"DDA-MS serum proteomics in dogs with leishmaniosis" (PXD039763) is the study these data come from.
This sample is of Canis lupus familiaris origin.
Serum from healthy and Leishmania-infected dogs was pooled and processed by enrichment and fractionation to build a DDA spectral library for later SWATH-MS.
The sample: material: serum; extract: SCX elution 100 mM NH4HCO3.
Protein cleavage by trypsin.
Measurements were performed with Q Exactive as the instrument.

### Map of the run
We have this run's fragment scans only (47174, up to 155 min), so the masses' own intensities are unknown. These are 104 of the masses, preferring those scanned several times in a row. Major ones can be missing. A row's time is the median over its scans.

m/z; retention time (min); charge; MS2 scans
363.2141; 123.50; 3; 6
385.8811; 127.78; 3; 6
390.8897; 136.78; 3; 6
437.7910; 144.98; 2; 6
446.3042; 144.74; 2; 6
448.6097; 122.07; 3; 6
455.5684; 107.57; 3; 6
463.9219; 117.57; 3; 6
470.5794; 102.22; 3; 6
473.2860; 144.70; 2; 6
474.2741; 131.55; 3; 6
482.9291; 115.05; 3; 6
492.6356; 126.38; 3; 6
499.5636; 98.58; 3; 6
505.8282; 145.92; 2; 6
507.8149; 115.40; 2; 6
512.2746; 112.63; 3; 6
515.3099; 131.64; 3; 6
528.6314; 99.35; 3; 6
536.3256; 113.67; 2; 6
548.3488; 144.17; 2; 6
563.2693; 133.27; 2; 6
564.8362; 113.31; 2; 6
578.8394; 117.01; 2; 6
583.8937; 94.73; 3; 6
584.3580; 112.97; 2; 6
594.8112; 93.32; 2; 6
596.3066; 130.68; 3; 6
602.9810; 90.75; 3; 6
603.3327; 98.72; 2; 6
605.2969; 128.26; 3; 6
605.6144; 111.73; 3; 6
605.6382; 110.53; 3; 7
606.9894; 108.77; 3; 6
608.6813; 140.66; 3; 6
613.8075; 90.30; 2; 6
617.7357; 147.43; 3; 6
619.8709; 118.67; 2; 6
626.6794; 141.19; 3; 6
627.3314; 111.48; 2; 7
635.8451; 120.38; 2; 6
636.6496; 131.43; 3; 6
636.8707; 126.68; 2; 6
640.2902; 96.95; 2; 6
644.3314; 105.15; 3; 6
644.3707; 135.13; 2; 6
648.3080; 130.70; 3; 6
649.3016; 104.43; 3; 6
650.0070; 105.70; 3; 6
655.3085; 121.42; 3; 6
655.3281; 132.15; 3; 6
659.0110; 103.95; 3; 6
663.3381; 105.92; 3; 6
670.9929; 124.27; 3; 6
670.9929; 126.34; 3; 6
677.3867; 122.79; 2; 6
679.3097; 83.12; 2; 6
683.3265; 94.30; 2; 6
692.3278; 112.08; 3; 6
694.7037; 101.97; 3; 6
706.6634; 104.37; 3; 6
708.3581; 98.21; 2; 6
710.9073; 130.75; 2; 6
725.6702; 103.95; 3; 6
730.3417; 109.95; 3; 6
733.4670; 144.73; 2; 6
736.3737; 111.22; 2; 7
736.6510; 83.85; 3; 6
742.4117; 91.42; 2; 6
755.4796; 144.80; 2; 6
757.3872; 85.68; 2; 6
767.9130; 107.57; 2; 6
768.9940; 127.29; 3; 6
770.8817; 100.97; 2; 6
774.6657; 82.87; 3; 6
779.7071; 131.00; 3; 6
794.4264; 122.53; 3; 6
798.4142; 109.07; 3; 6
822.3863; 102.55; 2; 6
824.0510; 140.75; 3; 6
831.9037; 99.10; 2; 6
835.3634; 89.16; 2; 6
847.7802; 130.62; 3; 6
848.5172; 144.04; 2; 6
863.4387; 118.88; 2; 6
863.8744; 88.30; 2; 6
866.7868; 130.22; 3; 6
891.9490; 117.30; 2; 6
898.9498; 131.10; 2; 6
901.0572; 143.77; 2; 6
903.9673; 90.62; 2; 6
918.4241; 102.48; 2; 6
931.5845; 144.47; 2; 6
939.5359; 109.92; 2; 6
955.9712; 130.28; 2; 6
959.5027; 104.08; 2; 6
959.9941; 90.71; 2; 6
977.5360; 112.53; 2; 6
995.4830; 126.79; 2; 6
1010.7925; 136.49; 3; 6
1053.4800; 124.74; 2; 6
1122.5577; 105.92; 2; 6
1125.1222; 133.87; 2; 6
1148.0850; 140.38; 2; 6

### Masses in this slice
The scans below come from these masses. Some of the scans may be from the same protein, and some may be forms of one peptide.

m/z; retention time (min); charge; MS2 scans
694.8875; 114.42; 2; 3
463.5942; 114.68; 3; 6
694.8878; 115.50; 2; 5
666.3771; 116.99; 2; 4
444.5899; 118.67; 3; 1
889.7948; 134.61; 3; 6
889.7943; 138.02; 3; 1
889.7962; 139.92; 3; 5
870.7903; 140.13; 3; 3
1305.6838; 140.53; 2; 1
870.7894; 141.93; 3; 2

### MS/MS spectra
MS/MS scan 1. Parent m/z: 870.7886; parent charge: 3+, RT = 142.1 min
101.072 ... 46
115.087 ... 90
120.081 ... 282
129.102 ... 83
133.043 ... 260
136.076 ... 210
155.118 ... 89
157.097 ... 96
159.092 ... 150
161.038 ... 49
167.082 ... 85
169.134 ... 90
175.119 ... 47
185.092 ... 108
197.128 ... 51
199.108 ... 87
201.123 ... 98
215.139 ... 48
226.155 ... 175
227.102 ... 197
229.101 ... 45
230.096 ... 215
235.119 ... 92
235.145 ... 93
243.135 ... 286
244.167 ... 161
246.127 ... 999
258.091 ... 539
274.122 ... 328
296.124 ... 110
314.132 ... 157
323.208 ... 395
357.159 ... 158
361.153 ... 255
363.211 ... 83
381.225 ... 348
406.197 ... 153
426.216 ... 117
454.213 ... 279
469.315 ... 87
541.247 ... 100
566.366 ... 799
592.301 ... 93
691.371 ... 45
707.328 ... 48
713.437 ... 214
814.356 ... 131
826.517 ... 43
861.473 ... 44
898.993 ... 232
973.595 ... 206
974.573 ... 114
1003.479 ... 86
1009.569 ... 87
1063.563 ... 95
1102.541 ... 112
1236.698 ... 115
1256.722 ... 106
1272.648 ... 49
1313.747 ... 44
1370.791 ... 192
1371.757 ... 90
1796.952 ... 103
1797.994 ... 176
Annotation: 244.167: y2; 469.315: y4; 566.366: y5; 713.437: y6; 826.517: y7; 973.595: y8; 1256.722: y11; 1313.747: y12; 1370.791: y13; 898.993: y17++; 274.122: b2; 361.153: b3; 814.356: b7; 129.102: y1-H2O; 226.155: y2-H2O; 133.043: a1; 246.127: a2; 157.097: SP-CO internal; 167.082: SP-H2O internal; 169.134: PV-CO internal; 185.092: SP internal; 197.128: PV internal; 199.108: PE-CO internal; 201.123: IS internal; 227.102: PE internal; 230.096: PC(cam)-CO internal; 258.091: PC(cam) internal; 296.124: PES-H2O internal; 314.132: PES internal; 323.208: PPK internal; 357.159: C(cam)PV internal; 454.213: PC(cam)PV internal; 120.081: F immonium
Possible sequences:
#1 C(cam)ISPC(cam)PVPESLGGPSVFIFPPKPK 0.99

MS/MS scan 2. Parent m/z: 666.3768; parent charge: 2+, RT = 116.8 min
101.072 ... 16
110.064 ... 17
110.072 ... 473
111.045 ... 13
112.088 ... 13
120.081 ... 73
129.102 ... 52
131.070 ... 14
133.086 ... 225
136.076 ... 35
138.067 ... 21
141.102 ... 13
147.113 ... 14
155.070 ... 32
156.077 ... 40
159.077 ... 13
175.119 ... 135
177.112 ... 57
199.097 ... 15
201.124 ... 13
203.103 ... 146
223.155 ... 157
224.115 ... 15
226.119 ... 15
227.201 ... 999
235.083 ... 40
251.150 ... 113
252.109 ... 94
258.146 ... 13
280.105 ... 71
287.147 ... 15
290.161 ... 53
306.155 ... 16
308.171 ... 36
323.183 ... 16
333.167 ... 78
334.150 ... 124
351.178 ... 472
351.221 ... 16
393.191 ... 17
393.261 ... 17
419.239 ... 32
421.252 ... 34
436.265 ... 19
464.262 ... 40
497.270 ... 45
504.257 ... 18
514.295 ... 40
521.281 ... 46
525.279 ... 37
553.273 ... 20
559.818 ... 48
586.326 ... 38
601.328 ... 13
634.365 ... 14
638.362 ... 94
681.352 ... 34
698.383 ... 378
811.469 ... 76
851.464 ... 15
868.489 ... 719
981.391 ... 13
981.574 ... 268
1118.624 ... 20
Annotation: 175.119: y1; 514.295: y4; 601.328: y5; 698.383: y6; 811.469: y7; 868.489: y8; 981.574: y9; 1118.624: y10; 559.818: y10++; 351.178: b3; 464.262: b4; 521.281: b5; 634.365: b6; 497.270: y4-NH3; 681.352: y6-NH3; 851.464: y8-NH3; 333.167: b3-H2O; 334.150: b3-NH3; 504.257: b5-NH3; 323.183: a3; 436.265: a4; 223.155: HI-CO internal; 224.115: NH-CO internal; 251.150: HI internal; 252.109: NH internal; 308.171: HIG internal; 421.252: HIGL internal; 110.072: H immonium; 112.088: R-NH3 immonium
Possible sequences:
#1 VNHIGLPSPIER 0.99

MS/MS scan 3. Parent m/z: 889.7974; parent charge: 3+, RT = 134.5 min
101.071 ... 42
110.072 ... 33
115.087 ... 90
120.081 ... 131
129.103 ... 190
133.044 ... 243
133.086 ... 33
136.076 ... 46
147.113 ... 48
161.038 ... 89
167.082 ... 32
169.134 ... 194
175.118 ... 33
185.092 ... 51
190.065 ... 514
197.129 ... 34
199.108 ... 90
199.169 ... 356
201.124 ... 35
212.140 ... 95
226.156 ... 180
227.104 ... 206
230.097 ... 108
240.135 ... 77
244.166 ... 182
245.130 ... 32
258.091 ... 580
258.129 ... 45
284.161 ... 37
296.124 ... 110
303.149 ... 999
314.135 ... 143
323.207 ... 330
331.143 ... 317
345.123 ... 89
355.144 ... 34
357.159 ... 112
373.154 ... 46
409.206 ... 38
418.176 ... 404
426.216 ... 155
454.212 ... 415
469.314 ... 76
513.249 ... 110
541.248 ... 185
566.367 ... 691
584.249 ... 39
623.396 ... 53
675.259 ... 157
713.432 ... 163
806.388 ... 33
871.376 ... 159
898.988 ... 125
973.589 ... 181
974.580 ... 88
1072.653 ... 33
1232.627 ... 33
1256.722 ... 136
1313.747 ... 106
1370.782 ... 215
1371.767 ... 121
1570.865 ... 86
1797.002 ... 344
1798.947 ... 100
Against scan 1, this peptide measures about 57.03 Da heavier. Shared peaks include scan 1's y4, y5, y6, y8, y11, y12, y13 and y17++. Moved by the same mass: scan 1's b2 to 331.143, b3 to 418.176, b7 to 871.376.
Annotation: 147.113: y1; 244.166: y2; 469.314: y4; 566.367: y5; 713.432: y6; 973.589: y8; 1072.653: y9; 1256.722: y11; 1313.747: y12; 1370.782: y13; 1797.002: y17; 898.988: y17++; 331.143: b2; 418.176: b3; 675.259: b5; 871.376: b7; 129.103: y1-H2O; 226.156: y2-H2O; 190.065: a1; 303.149: a2; 167.082: SP-H2O internal; 169.134: PV-CO internal; 185.092: SP internal; 197.129: PV internal; 199.108: PE-CO internal; 201.124: IS internal; 227.104: PE internal; 230.097: PC(cam)-CO internal; 245.130: FP internal; 258.091: PC(cam) internal; 284.161: PSV internal; 296.124: PES-H2O internal; 314.135: PES internal; 323.207: PPK internal; 345.123: SPC(cam) internal; 355.144: PC(cam)P internal; 357.159: C(cam)PV internal; 454.212: PC(cam)PV internal; 120.081: F immonium; 133.044: C(cam) immonium
Possible sequences:
#1 (cam)-C(cam)ISPC(cam)PVPESLGGPSVFIFPPKPK 0.65

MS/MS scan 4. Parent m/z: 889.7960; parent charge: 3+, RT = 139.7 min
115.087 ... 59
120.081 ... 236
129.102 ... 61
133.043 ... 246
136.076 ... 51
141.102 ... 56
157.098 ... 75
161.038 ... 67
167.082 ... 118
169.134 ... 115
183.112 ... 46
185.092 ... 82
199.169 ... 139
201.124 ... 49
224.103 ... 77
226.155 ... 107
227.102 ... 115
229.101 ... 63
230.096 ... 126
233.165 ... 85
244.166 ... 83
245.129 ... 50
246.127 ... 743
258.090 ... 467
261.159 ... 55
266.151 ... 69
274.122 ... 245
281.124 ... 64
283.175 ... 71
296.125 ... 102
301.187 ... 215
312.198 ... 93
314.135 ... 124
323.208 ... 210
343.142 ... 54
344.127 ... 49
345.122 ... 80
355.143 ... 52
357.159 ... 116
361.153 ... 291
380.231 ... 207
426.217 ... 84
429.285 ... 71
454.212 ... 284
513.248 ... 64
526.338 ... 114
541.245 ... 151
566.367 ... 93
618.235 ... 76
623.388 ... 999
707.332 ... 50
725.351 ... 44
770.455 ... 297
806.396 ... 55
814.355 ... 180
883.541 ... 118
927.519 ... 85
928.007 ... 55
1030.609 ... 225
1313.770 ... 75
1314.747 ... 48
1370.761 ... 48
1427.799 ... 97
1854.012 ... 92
Against scan 1, the neutral mass is about 57.02 Da heavier. Shared peaks include scan 1's b2, b3, b7 and y2. Moved by the same mass: that scan's y4 to 526.338, y5 to 623.388, y6 to 770.455, y7 to 883.541, y8 to 1030.609.
Annotation: 244.166: y2; 429.285: y3; 526.338: y4; 623.388: y5; 312.198: y5++; 770.455: y6; 883.541: y7; 1030.609: y8; 1313.770: y11; 1370.761: y12; 1427.799: y13; 1854.012: y17; 927.519: y17++; 274.122: b2; 361.153: b3; 618.235: b5; 814.355: b7; 129.102: y1-H2O; 226.155: y2-H2O; 343.142: b3-H2O; 133.043: a1; 246.127: a2; 157.098: SP-CO internal; 167.082: SP-H2O internal; 183.112: IS-H2O internal; 185.092: SP internal; 201.124: IS internal; 227.102: PE internal; 230.096: PC(cam)-CO internal; 233.165: FI-CO internal; 245.129: FP internal; 258.090: PC(cam) internal; 261.159: FI internal; 283.175: PK(cam) internal; 296.125: PES-H2O internal; 314.135: PES internal; 345.122: SPC(cam) internal; 355.143: PC(cam)P internal; 357.159: C(cam)PV internal; 380.231: PPK(cam) internal; 454.212: PC(cam)PV internal; 120.081: F immonium
Possible sequences:
#1 C(cam)ISPC(cam)PVPESLGGPSVFIFPPK(cam)PK 0.65

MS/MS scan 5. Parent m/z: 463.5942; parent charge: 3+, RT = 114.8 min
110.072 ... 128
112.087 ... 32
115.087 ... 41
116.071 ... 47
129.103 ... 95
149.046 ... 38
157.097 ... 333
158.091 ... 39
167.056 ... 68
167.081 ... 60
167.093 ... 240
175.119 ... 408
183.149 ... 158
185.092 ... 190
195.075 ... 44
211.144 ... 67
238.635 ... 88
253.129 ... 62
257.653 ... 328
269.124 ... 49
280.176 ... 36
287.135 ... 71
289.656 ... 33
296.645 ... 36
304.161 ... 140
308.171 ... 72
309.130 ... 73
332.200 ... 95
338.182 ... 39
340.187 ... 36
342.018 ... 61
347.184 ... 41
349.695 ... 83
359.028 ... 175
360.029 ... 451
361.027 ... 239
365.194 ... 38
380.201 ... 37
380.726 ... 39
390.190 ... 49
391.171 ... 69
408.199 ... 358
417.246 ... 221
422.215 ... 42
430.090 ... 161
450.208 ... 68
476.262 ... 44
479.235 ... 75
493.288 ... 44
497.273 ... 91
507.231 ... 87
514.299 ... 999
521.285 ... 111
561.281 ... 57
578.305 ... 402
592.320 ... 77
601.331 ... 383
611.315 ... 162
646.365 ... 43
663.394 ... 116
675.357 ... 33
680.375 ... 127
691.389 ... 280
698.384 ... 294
Compared with scan 2, this peptide measures about 57.02 Da heavier. Shared peaks include scan 2's y1, y4, y5 and y6. Moved by the same mass: that scan's b3 to 408.199, b4 to 521.285, b5 to 578.305, b6 to 691.389.
Annotation: 175.119: y1; 304.161: y2; 417.246: y3; 514.299: y4; 257.653: y4++; 601.331: y5; 698.384: y6; 349.695: y6++; 157.097: b1; 408.199: b3; 521.285: b4; 578.305: b5; 289.656: b5++; 691.389: b6; 158.091: y1-NH3; 287.135: y2-NH3; 497.273: y4-NH3; 680.375: y6-H2O; 253.129: b2-H2O; 390.190: b3-H2O; 391.171: b3-NH3; 561.281: b5-NH3; 129.103: a1; 380.201: a3; 493.288: a4; 663.394: a6; 167.081: PS-H2O internal; 183.149: LP-CO internal; 185.092: PS internal; 211.144: LP internal; 308.171: HIG internal; 340.187: PIE internal; 365.194: NHI internal; 422.215: NHIG internal; 110.072: H immonium; 112.087: R-NH3 immonium
Possible sequences:
#1 (cam)-VNHIGLPSPIER 0.80
#2 VNH(cam)IGLPSPIER 0.10
These differ only in where the modification sits.

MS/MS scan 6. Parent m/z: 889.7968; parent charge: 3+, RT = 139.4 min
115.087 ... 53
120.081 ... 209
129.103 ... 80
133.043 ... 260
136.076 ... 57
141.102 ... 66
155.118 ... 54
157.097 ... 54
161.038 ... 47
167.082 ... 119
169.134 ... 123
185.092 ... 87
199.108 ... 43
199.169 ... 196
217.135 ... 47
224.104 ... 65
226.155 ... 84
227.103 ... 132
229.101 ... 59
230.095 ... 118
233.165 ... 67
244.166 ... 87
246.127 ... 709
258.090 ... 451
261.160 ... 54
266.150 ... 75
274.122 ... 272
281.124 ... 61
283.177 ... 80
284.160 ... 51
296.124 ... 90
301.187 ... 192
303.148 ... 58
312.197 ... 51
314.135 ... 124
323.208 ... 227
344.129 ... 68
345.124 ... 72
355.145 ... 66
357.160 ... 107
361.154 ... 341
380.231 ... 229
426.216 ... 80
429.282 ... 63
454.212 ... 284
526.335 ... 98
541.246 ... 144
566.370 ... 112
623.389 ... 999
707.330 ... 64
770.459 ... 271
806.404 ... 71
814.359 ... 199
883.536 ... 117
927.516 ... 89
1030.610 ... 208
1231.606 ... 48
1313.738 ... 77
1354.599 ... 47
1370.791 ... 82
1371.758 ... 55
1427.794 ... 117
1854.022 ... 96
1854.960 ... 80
Annotation: 244.166: y2; 429.282: y3; 526.335: y4; 623.389: y5; 312.197: y5++; 770.459: y6; 883.536: y7; 1030.610: y8; 1370.791: y12; 1427.794: y13; 1854.022: y17; 927.516: y17++; 274.122: b2; 361.154: b3; 814.359: b7; 1354.599: b13; 129.103: y1-H2O; 226.155: y2-H2O; 133.043: a1; 246.127: a2; 157.097: SP-CO internal; 167.082: SP-H2O internal; 185.092: SP internal; 199.108: PE-CO internal; 227.103: PE internal; 230.095: PC(cam)-CO internal; 233.165: FI-CO internal; 258.090: PC(cam) internal; 261.160: FI internal; 266.150: PSV-H2O internal; 283.177: PK(cam) internal; 284.160: PSV internal; 296.124: PES-H2O internal; 314.135: PES internal; 345.124: SPC(cam) internal; 355.145: PC(cam)P internal; 357.160: C(cam)PV internal; 380.231: PPK(cam) internal; 454.212: PC(cam)PV internal; 120.081: F immonium
Possible sequences:
#1 C(cam)ISPC(cam)PVPESLGGPSVFIFPPK(cam)PK 0.40
#2 C(cam)ISPC(cam)PVPESLGGPSVFIFPPKPK(cam) 0.15
These differ only in where the modification sits.

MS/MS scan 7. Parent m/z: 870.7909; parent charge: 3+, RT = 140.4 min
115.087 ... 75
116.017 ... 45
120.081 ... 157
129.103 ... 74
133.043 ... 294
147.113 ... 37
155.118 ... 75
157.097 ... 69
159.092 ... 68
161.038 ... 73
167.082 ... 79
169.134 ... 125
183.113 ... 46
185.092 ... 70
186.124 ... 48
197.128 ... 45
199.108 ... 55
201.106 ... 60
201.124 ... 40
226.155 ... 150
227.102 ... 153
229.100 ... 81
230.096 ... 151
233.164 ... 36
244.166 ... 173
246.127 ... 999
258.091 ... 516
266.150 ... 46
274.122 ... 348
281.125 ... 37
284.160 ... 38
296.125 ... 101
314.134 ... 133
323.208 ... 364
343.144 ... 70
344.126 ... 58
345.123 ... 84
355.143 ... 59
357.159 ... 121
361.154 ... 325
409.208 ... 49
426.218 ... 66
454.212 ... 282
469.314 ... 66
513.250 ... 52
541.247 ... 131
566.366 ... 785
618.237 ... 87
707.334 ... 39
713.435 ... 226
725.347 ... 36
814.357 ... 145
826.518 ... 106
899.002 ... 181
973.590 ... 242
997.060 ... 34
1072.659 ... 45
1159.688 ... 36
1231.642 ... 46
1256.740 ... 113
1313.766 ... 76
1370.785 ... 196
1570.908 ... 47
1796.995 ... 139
Same precursor as scan 1, but 2 min earlier. Shared peaks include scan 1's y5, y6, y7, y8, y11, y12, y13 and y17++.
Annotation: 147.113: y1; 244.166: y2; 469.314: y4; 566.366: y5; 713.435: y6; 826.518: y7; 973.590: y8; 1072.659: y9; 1159.688: y10; 1256.740: y11; 1313.766: y12; 1370.785: y13; 1570.908: y15; 1796.995: y17; 899.002: y17++; 997.060: y19++; 274.122: b2; 361.154: b3; 618.237: b5; 814.357: b7; 129.103: y1-H2O; 226.155: y2-H2O; 343.144: b3-H2O; 133.043: a1; 246.127: a2; 157.097: SP-CO internal; 167.082: SP-H2O internal; 169.134: PV-CO internal; 183.113: IS-H2O internal; 185.092: SP internal; 197.128: PV internal; 199.108: PE-CO internal; 201.124: IS internal; 227.102: PE internal; 230.096: PC(cam)-CO internal; 258.091: PC(cam) internal; 266.150: PSV-H2O internal; 284.160: PSV internal; 296.125: PES-H2O internal; 314.134: PES internal; 323.208: PPK internal; 345.123: SPC(cam) internal; 355.143: PC(cam)P internal; 357.159: C(cam)PV internal; 454.212: PC(cam)PV internal; 120.081: F immonium
Possible sequences:
#1 C(cam)ISPC(cam)PVPESLGGPSVFIFPPKPK 0.99

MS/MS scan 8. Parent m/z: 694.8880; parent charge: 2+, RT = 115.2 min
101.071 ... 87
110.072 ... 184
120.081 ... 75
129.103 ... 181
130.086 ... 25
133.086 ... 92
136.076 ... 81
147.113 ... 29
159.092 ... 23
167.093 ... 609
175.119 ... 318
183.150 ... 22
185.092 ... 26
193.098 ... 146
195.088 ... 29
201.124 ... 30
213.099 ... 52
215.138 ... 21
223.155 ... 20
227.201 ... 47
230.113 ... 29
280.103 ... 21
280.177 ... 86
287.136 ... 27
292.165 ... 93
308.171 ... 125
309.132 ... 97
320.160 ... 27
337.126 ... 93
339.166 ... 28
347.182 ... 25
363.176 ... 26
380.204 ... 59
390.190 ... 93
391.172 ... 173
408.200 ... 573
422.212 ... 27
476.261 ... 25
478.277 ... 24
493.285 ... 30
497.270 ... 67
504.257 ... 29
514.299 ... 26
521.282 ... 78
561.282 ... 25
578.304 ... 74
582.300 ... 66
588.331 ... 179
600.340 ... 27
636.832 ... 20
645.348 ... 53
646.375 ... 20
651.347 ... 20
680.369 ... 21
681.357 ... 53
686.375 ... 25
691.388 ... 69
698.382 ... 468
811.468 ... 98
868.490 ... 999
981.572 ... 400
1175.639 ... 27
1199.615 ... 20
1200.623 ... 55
Annotation: no assignments
Possible sequences: none found

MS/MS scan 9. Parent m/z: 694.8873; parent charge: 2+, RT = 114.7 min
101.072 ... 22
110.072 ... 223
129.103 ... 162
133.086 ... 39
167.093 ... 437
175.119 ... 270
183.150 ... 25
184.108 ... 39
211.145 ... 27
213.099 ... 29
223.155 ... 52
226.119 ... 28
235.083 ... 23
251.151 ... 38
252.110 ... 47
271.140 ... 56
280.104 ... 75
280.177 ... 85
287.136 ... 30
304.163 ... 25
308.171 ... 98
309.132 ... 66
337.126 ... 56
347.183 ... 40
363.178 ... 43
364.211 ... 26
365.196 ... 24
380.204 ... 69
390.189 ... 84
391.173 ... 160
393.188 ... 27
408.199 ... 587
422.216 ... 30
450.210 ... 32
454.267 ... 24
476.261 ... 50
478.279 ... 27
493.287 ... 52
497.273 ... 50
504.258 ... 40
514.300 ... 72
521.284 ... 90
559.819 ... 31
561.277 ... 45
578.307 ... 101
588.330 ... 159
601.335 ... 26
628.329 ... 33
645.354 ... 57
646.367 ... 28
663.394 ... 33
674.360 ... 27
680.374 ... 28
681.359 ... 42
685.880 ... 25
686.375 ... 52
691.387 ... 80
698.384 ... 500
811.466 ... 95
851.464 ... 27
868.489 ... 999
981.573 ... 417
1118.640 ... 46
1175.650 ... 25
Against scan 2, the neutral mass is about 57.02 Da heavier. Shared peaks include that scan's y1, y4, y5, y6, y7, y8 and y9. Moved by the same mass: scan 2's b3 to 408.199, b4 to 521.284, b5 to 578.307, b6 to 691.387, y10 to 1175.650.
Annotation: 175.119: y1; 304.163: y2; 514.300: y4; 601.335: y5; 698.384: y6; 811.466: y7; 868.489: y8; 981.573: y9; 1175.650: y10; 588.330: y10++; 645.354: y11++; 408.199: b3; 521.284: b4; 578.307: b5; 691.387: b6; 287.136: y2-NH3; 497.273: y4-NH3; 680.374: y6-H2O; 681.359: y6-NH3; 851.464: y8-NH3; 390.189: b3-H2O; 391.173: b3-NH3; 504.258: b4-NH3; 561.277: b5-NH3; 674.360: b6-NH3; 380.204: a3; 493.287: a4; 663.394: a6; 685.880: precursor-H2O++; 686.375: precursor-NH3++; 183.150: LP-CO internal; 211.145: LP internal; 280.177: H(cam)I-CO internal; 308.171: H(cam)I internal; 309.132: NH(cam) internal; 365.196: H(cam)IG internal; 422.216: NH(cam)I internal; 478.279: H(cam)IGL internal; 110.072: H immonium
Possible sequences:
#1 VNH(cam)IGLPSPIER 0.55
#2 (cam)-VNHIGLPSPIER 0.10
These differ only in where the modification sits.

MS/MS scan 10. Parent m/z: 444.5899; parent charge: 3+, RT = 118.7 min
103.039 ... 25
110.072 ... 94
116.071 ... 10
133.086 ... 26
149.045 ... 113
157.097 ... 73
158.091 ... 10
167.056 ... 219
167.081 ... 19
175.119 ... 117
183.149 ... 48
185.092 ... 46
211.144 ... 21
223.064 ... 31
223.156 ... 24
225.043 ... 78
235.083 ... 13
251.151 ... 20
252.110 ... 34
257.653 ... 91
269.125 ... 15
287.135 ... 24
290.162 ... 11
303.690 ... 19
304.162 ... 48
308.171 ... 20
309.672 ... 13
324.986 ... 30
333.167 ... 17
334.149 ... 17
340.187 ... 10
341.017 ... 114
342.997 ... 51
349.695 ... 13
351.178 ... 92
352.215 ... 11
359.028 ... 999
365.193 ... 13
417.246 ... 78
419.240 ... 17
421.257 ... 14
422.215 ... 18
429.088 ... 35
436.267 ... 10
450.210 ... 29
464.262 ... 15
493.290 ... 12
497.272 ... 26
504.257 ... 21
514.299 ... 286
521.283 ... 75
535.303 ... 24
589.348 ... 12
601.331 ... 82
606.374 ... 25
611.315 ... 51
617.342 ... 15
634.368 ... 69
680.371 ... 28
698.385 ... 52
Same neutral mass as scan 2, at another charge, but 2 min later. Recurring here: that scan's b3, b4, b5, b6, y1, y4, y5 and y6.
Annotation: 175.119: y1; 304.162: y2; 417.246: y3; 514.299: y4; 257.653: y4++; 601.331: y5; 698.385: y6; 349.695: y6++; 351.178: b3; 464.262: b4; 521.283: b5; 634.368: b6; 158.091: y1-NH3; 287.135: y2-NH3; 497.272: y4-NH3; 680.371: y6-H2O; 333.167: b3-H2O; 334.149: b3-NH3; 504.257: b5-NH3; 617.342: b6-NH3; 436.267: a4; 493.290: a5; 606.374: a6; 308.171: HIG internal; 340.187: PIE internal; 365.193: NHI internal; 421.257: HIGL internal; 422.215: NHIG internal; 110.072: H immonium
Possible sequences:
#1 VNHIGLPSPIER 0.90

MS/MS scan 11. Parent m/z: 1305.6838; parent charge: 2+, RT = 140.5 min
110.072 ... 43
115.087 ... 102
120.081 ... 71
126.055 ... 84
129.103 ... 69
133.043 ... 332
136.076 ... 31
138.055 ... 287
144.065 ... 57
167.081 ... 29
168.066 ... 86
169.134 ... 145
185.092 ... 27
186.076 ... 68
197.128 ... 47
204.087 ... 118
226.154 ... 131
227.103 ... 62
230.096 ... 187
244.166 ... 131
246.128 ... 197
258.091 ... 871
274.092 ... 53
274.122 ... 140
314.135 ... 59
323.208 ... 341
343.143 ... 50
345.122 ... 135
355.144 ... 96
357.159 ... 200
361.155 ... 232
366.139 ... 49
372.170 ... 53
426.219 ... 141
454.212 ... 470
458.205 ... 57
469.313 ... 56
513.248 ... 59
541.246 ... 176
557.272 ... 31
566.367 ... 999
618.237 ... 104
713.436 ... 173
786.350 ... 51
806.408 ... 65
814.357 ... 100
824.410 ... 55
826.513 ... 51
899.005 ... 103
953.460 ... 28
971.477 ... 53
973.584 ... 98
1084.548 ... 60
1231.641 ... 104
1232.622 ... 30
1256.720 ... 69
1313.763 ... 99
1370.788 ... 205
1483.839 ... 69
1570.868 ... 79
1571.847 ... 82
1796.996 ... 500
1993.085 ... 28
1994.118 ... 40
Same neutral mass as scan 7, at another charge and at about the same time. Recurring here: that scan's y6, y7, y8, y11, y12, y13, y17 and y17++.
Annotation: 244.166: y2; 469.313: y4; 566.367: y5; 713.436: y6; 826.513: y7; 973.584: y8; 1256.720: y11; 1313.763: y12; 1370.788: y13; 1796.996: y17; 899.005: y17++; 1993.085: y19; 274.122: b2; 361.155: b3; 458.205: b4; 618.237: b5; 814.357: b7; 1232.622: b23++; 129.103: y1-H2O; 226.154: y2-H2O; 343.143: b3-H2O; 133.043: a1; 246.128: a2; 167.081: SP-H2O internal; 169.134: PV-CO internal; 185.092: SP internal; 197.128: PV internal; 227.103: PE internal; 230.096: PC(cam)-CO internal; 258.091: PC(cam) internal; 314.135: PES internal; 323.208: PPK internal; 345.122: SPC(cam) internal; 355.144: PC(cam)P internal; 357.159: C(cam)PV internal; 454.212: PC(cam)PV internal; 120.081: F immonium
Possible sequences:
#1 C(cam)ISPC(cam)PVPESLGGPSVFIFPPKPK 0.99

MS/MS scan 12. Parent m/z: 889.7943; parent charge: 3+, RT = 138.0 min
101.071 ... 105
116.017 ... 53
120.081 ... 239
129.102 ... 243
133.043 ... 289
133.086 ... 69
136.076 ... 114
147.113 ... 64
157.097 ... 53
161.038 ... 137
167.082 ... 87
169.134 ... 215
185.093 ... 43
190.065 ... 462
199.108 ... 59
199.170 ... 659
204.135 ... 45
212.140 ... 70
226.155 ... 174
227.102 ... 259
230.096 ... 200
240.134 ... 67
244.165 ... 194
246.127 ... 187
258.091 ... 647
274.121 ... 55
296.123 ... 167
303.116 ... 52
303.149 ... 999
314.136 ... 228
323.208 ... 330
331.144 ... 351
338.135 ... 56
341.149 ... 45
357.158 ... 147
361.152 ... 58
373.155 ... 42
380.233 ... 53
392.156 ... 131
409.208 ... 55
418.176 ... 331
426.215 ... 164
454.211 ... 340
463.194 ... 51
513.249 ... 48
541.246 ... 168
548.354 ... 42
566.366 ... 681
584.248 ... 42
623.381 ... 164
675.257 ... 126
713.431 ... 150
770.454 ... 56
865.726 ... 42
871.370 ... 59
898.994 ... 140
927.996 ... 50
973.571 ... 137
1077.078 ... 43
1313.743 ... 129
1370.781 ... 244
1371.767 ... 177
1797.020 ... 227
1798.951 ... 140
Relative to scan 11, this peptide measures about 57.01 Da heavier. Recurring here: scan 11's y2, y5, y6, y8, y12, y13, y17 and y17++. Moved by the same mass: scan 11's b5 to 675.257, b7 to 871.370.
Annotation: 147.113: y1; 244.165: y2; 566.366: y5; 713.431: y6; 973.571: y8; 1313.743: y12; 1370.781: y13; 1797.020: y17; 898.994: y17++; 1077.078: y20++; 331.144: b2; 418.176: b3; 675.257: b5; 871.370: b7; 129.102: y1-H2O; 226.155: y2-H2O; 190.065: a1; 303.149: a2; 157.097: SP-CO internal; 167.082: SP-H2O internal; 185.093: SP internal; 199.108: PE-CO internal; 227.102: PE internal; 230.096: PC(cam)-CO internal; 258.091: PC(cam) internal; 296.123: PES-H2O internal; 314.136: PES internal; 323.208: PPK internal; 357.158: C(cam)PV internal; 454.211: PC(cam)PV internal; 120.081: F immonium; 133.043: C(cam) immonium
Possible sequences:
#1 (cam)-C(cam)ISPC(cam)PVPESLGGPSVFIFPPKPK 0.65

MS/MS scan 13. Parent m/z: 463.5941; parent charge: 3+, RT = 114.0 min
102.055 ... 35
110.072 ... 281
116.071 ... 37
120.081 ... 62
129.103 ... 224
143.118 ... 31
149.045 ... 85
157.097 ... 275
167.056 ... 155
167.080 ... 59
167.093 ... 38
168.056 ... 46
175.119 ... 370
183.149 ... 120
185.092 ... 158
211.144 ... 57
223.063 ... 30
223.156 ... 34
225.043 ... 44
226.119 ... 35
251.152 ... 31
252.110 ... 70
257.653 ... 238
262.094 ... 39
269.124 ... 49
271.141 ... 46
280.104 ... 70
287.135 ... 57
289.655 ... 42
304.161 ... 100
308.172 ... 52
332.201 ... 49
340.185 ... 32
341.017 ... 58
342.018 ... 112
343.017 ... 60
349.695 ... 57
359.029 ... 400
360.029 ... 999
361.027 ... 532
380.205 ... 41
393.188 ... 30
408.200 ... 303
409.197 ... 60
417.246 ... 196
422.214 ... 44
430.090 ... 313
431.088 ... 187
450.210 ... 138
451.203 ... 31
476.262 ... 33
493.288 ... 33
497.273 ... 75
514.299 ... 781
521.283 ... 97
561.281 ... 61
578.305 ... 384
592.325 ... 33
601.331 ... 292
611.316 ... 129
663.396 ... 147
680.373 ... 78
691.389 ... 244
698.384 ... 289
Against scan 10, the neutral mass is about 57.01 Da heavier. The peaks in common include that scan's y1, y2, y3, y4, y4++, y5, y6 and y6++. Moved by the same mass: scan 10's b3 to 408.200, b4 to 521.283, b5 to 578.305, b6 to 691.389.
Annotation: 175.119: y1; 304.161: y2; 417.246: y3; 514.299: y4; 257.653: y4++; 601.331: y5; 698.384: y6; 349.695: y6++; 157.097: b1; 271.141: b2; 408.200: b3; 521.283: b4; 578.305: b5; 289.655: b5++; 691.389: b6; 287.135: y2-NH3; 497.273: y4-NH3; 680.373: y6-H2O; 561.281: b5-NH3; 129.103: a1; 380.205: a3; 493.288: a4; 663.396: a6; 167.080: PS-H2O internal; 183.149: LP-CO internal; 185.092: PS internal; 211.144: LP internal; 223.156: HI-CO internal; 251.152: HI internal; 252.110: NH internal; 308.172: HIG internal; 340.185: PIE internal; 422.214: NHIG internal; 102.055: E immonium; 110.072: H immonium
Possible sequences:
#1 (cam)-VNHIGLPSPIER 0.90

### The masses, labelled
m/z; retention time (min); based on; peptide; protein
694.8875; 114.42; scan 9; VNH(cam)IGLPSPIER (uncertain); Ig-like domain-containing protein (A0A8I3RZV0), if the peptide is right
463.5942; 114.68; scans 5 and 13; (cam)-VNHIGLPSPIER; Ig-like domain-containing protein (A0A8I3RZV0)
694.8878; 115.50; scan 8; not assigned; -
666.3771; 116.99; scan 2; VNHIGLPSPIER; Ig-like domain-containing protein (A0A8I3RZV0)
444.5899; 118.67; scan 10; VNHIGLPSPIER; Ig-like domain-containing protein (A0A8I3RZV0)
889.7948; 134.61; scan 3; (cam)-C(cam)ISPC(cam)PVPESLGGPSVFIFPPKPK (uncertain); Ig-like domain-containing protein (A0A8I3RZV0), if the peptide is right
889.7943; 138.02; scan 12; (cam)-C(cam)ISPC(cam)PVPESLGGPSVFIFPPKPK (uncertain); Ig-like domain-containing protein (A0A8I3RZV0), if the peptide is right
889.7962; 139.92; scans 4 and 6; C(cam)ISPC(cam)PVPESLGGPSVFIFPPK(cam)PK (uncertain); Ig-like domain-containing protein (A0A8I3RZV0), if the peptide is right
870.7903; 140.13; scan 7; C(cam)ISPC(cam)PVPESLGGPSVFIFPPKPK; Ig-like domain-containing protein (A0A8I3RZV0)
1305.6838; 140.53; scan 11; C(cam)ISPC(cam)PVPESLGGPSVFIFPPKPK; Ig-like domain-containing protein (A0A8I3RZV0)
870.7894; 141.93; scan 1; C(cam)ISPC(cam)PVPESLGGPSVFIFPPKPK; Ig-like domain-containing protein (A0A8I3RZV0)

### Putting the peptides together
- Scans 1, 2, 5, 7, 10, 11 and 13: 2 peptides of Ig-like domain-containing protein (A0A8I3RZV0). These scans cover residues 239-262 and 337-348 of its 464 residues. Scans 3, 4, 6, 9 and 12 may belong here too.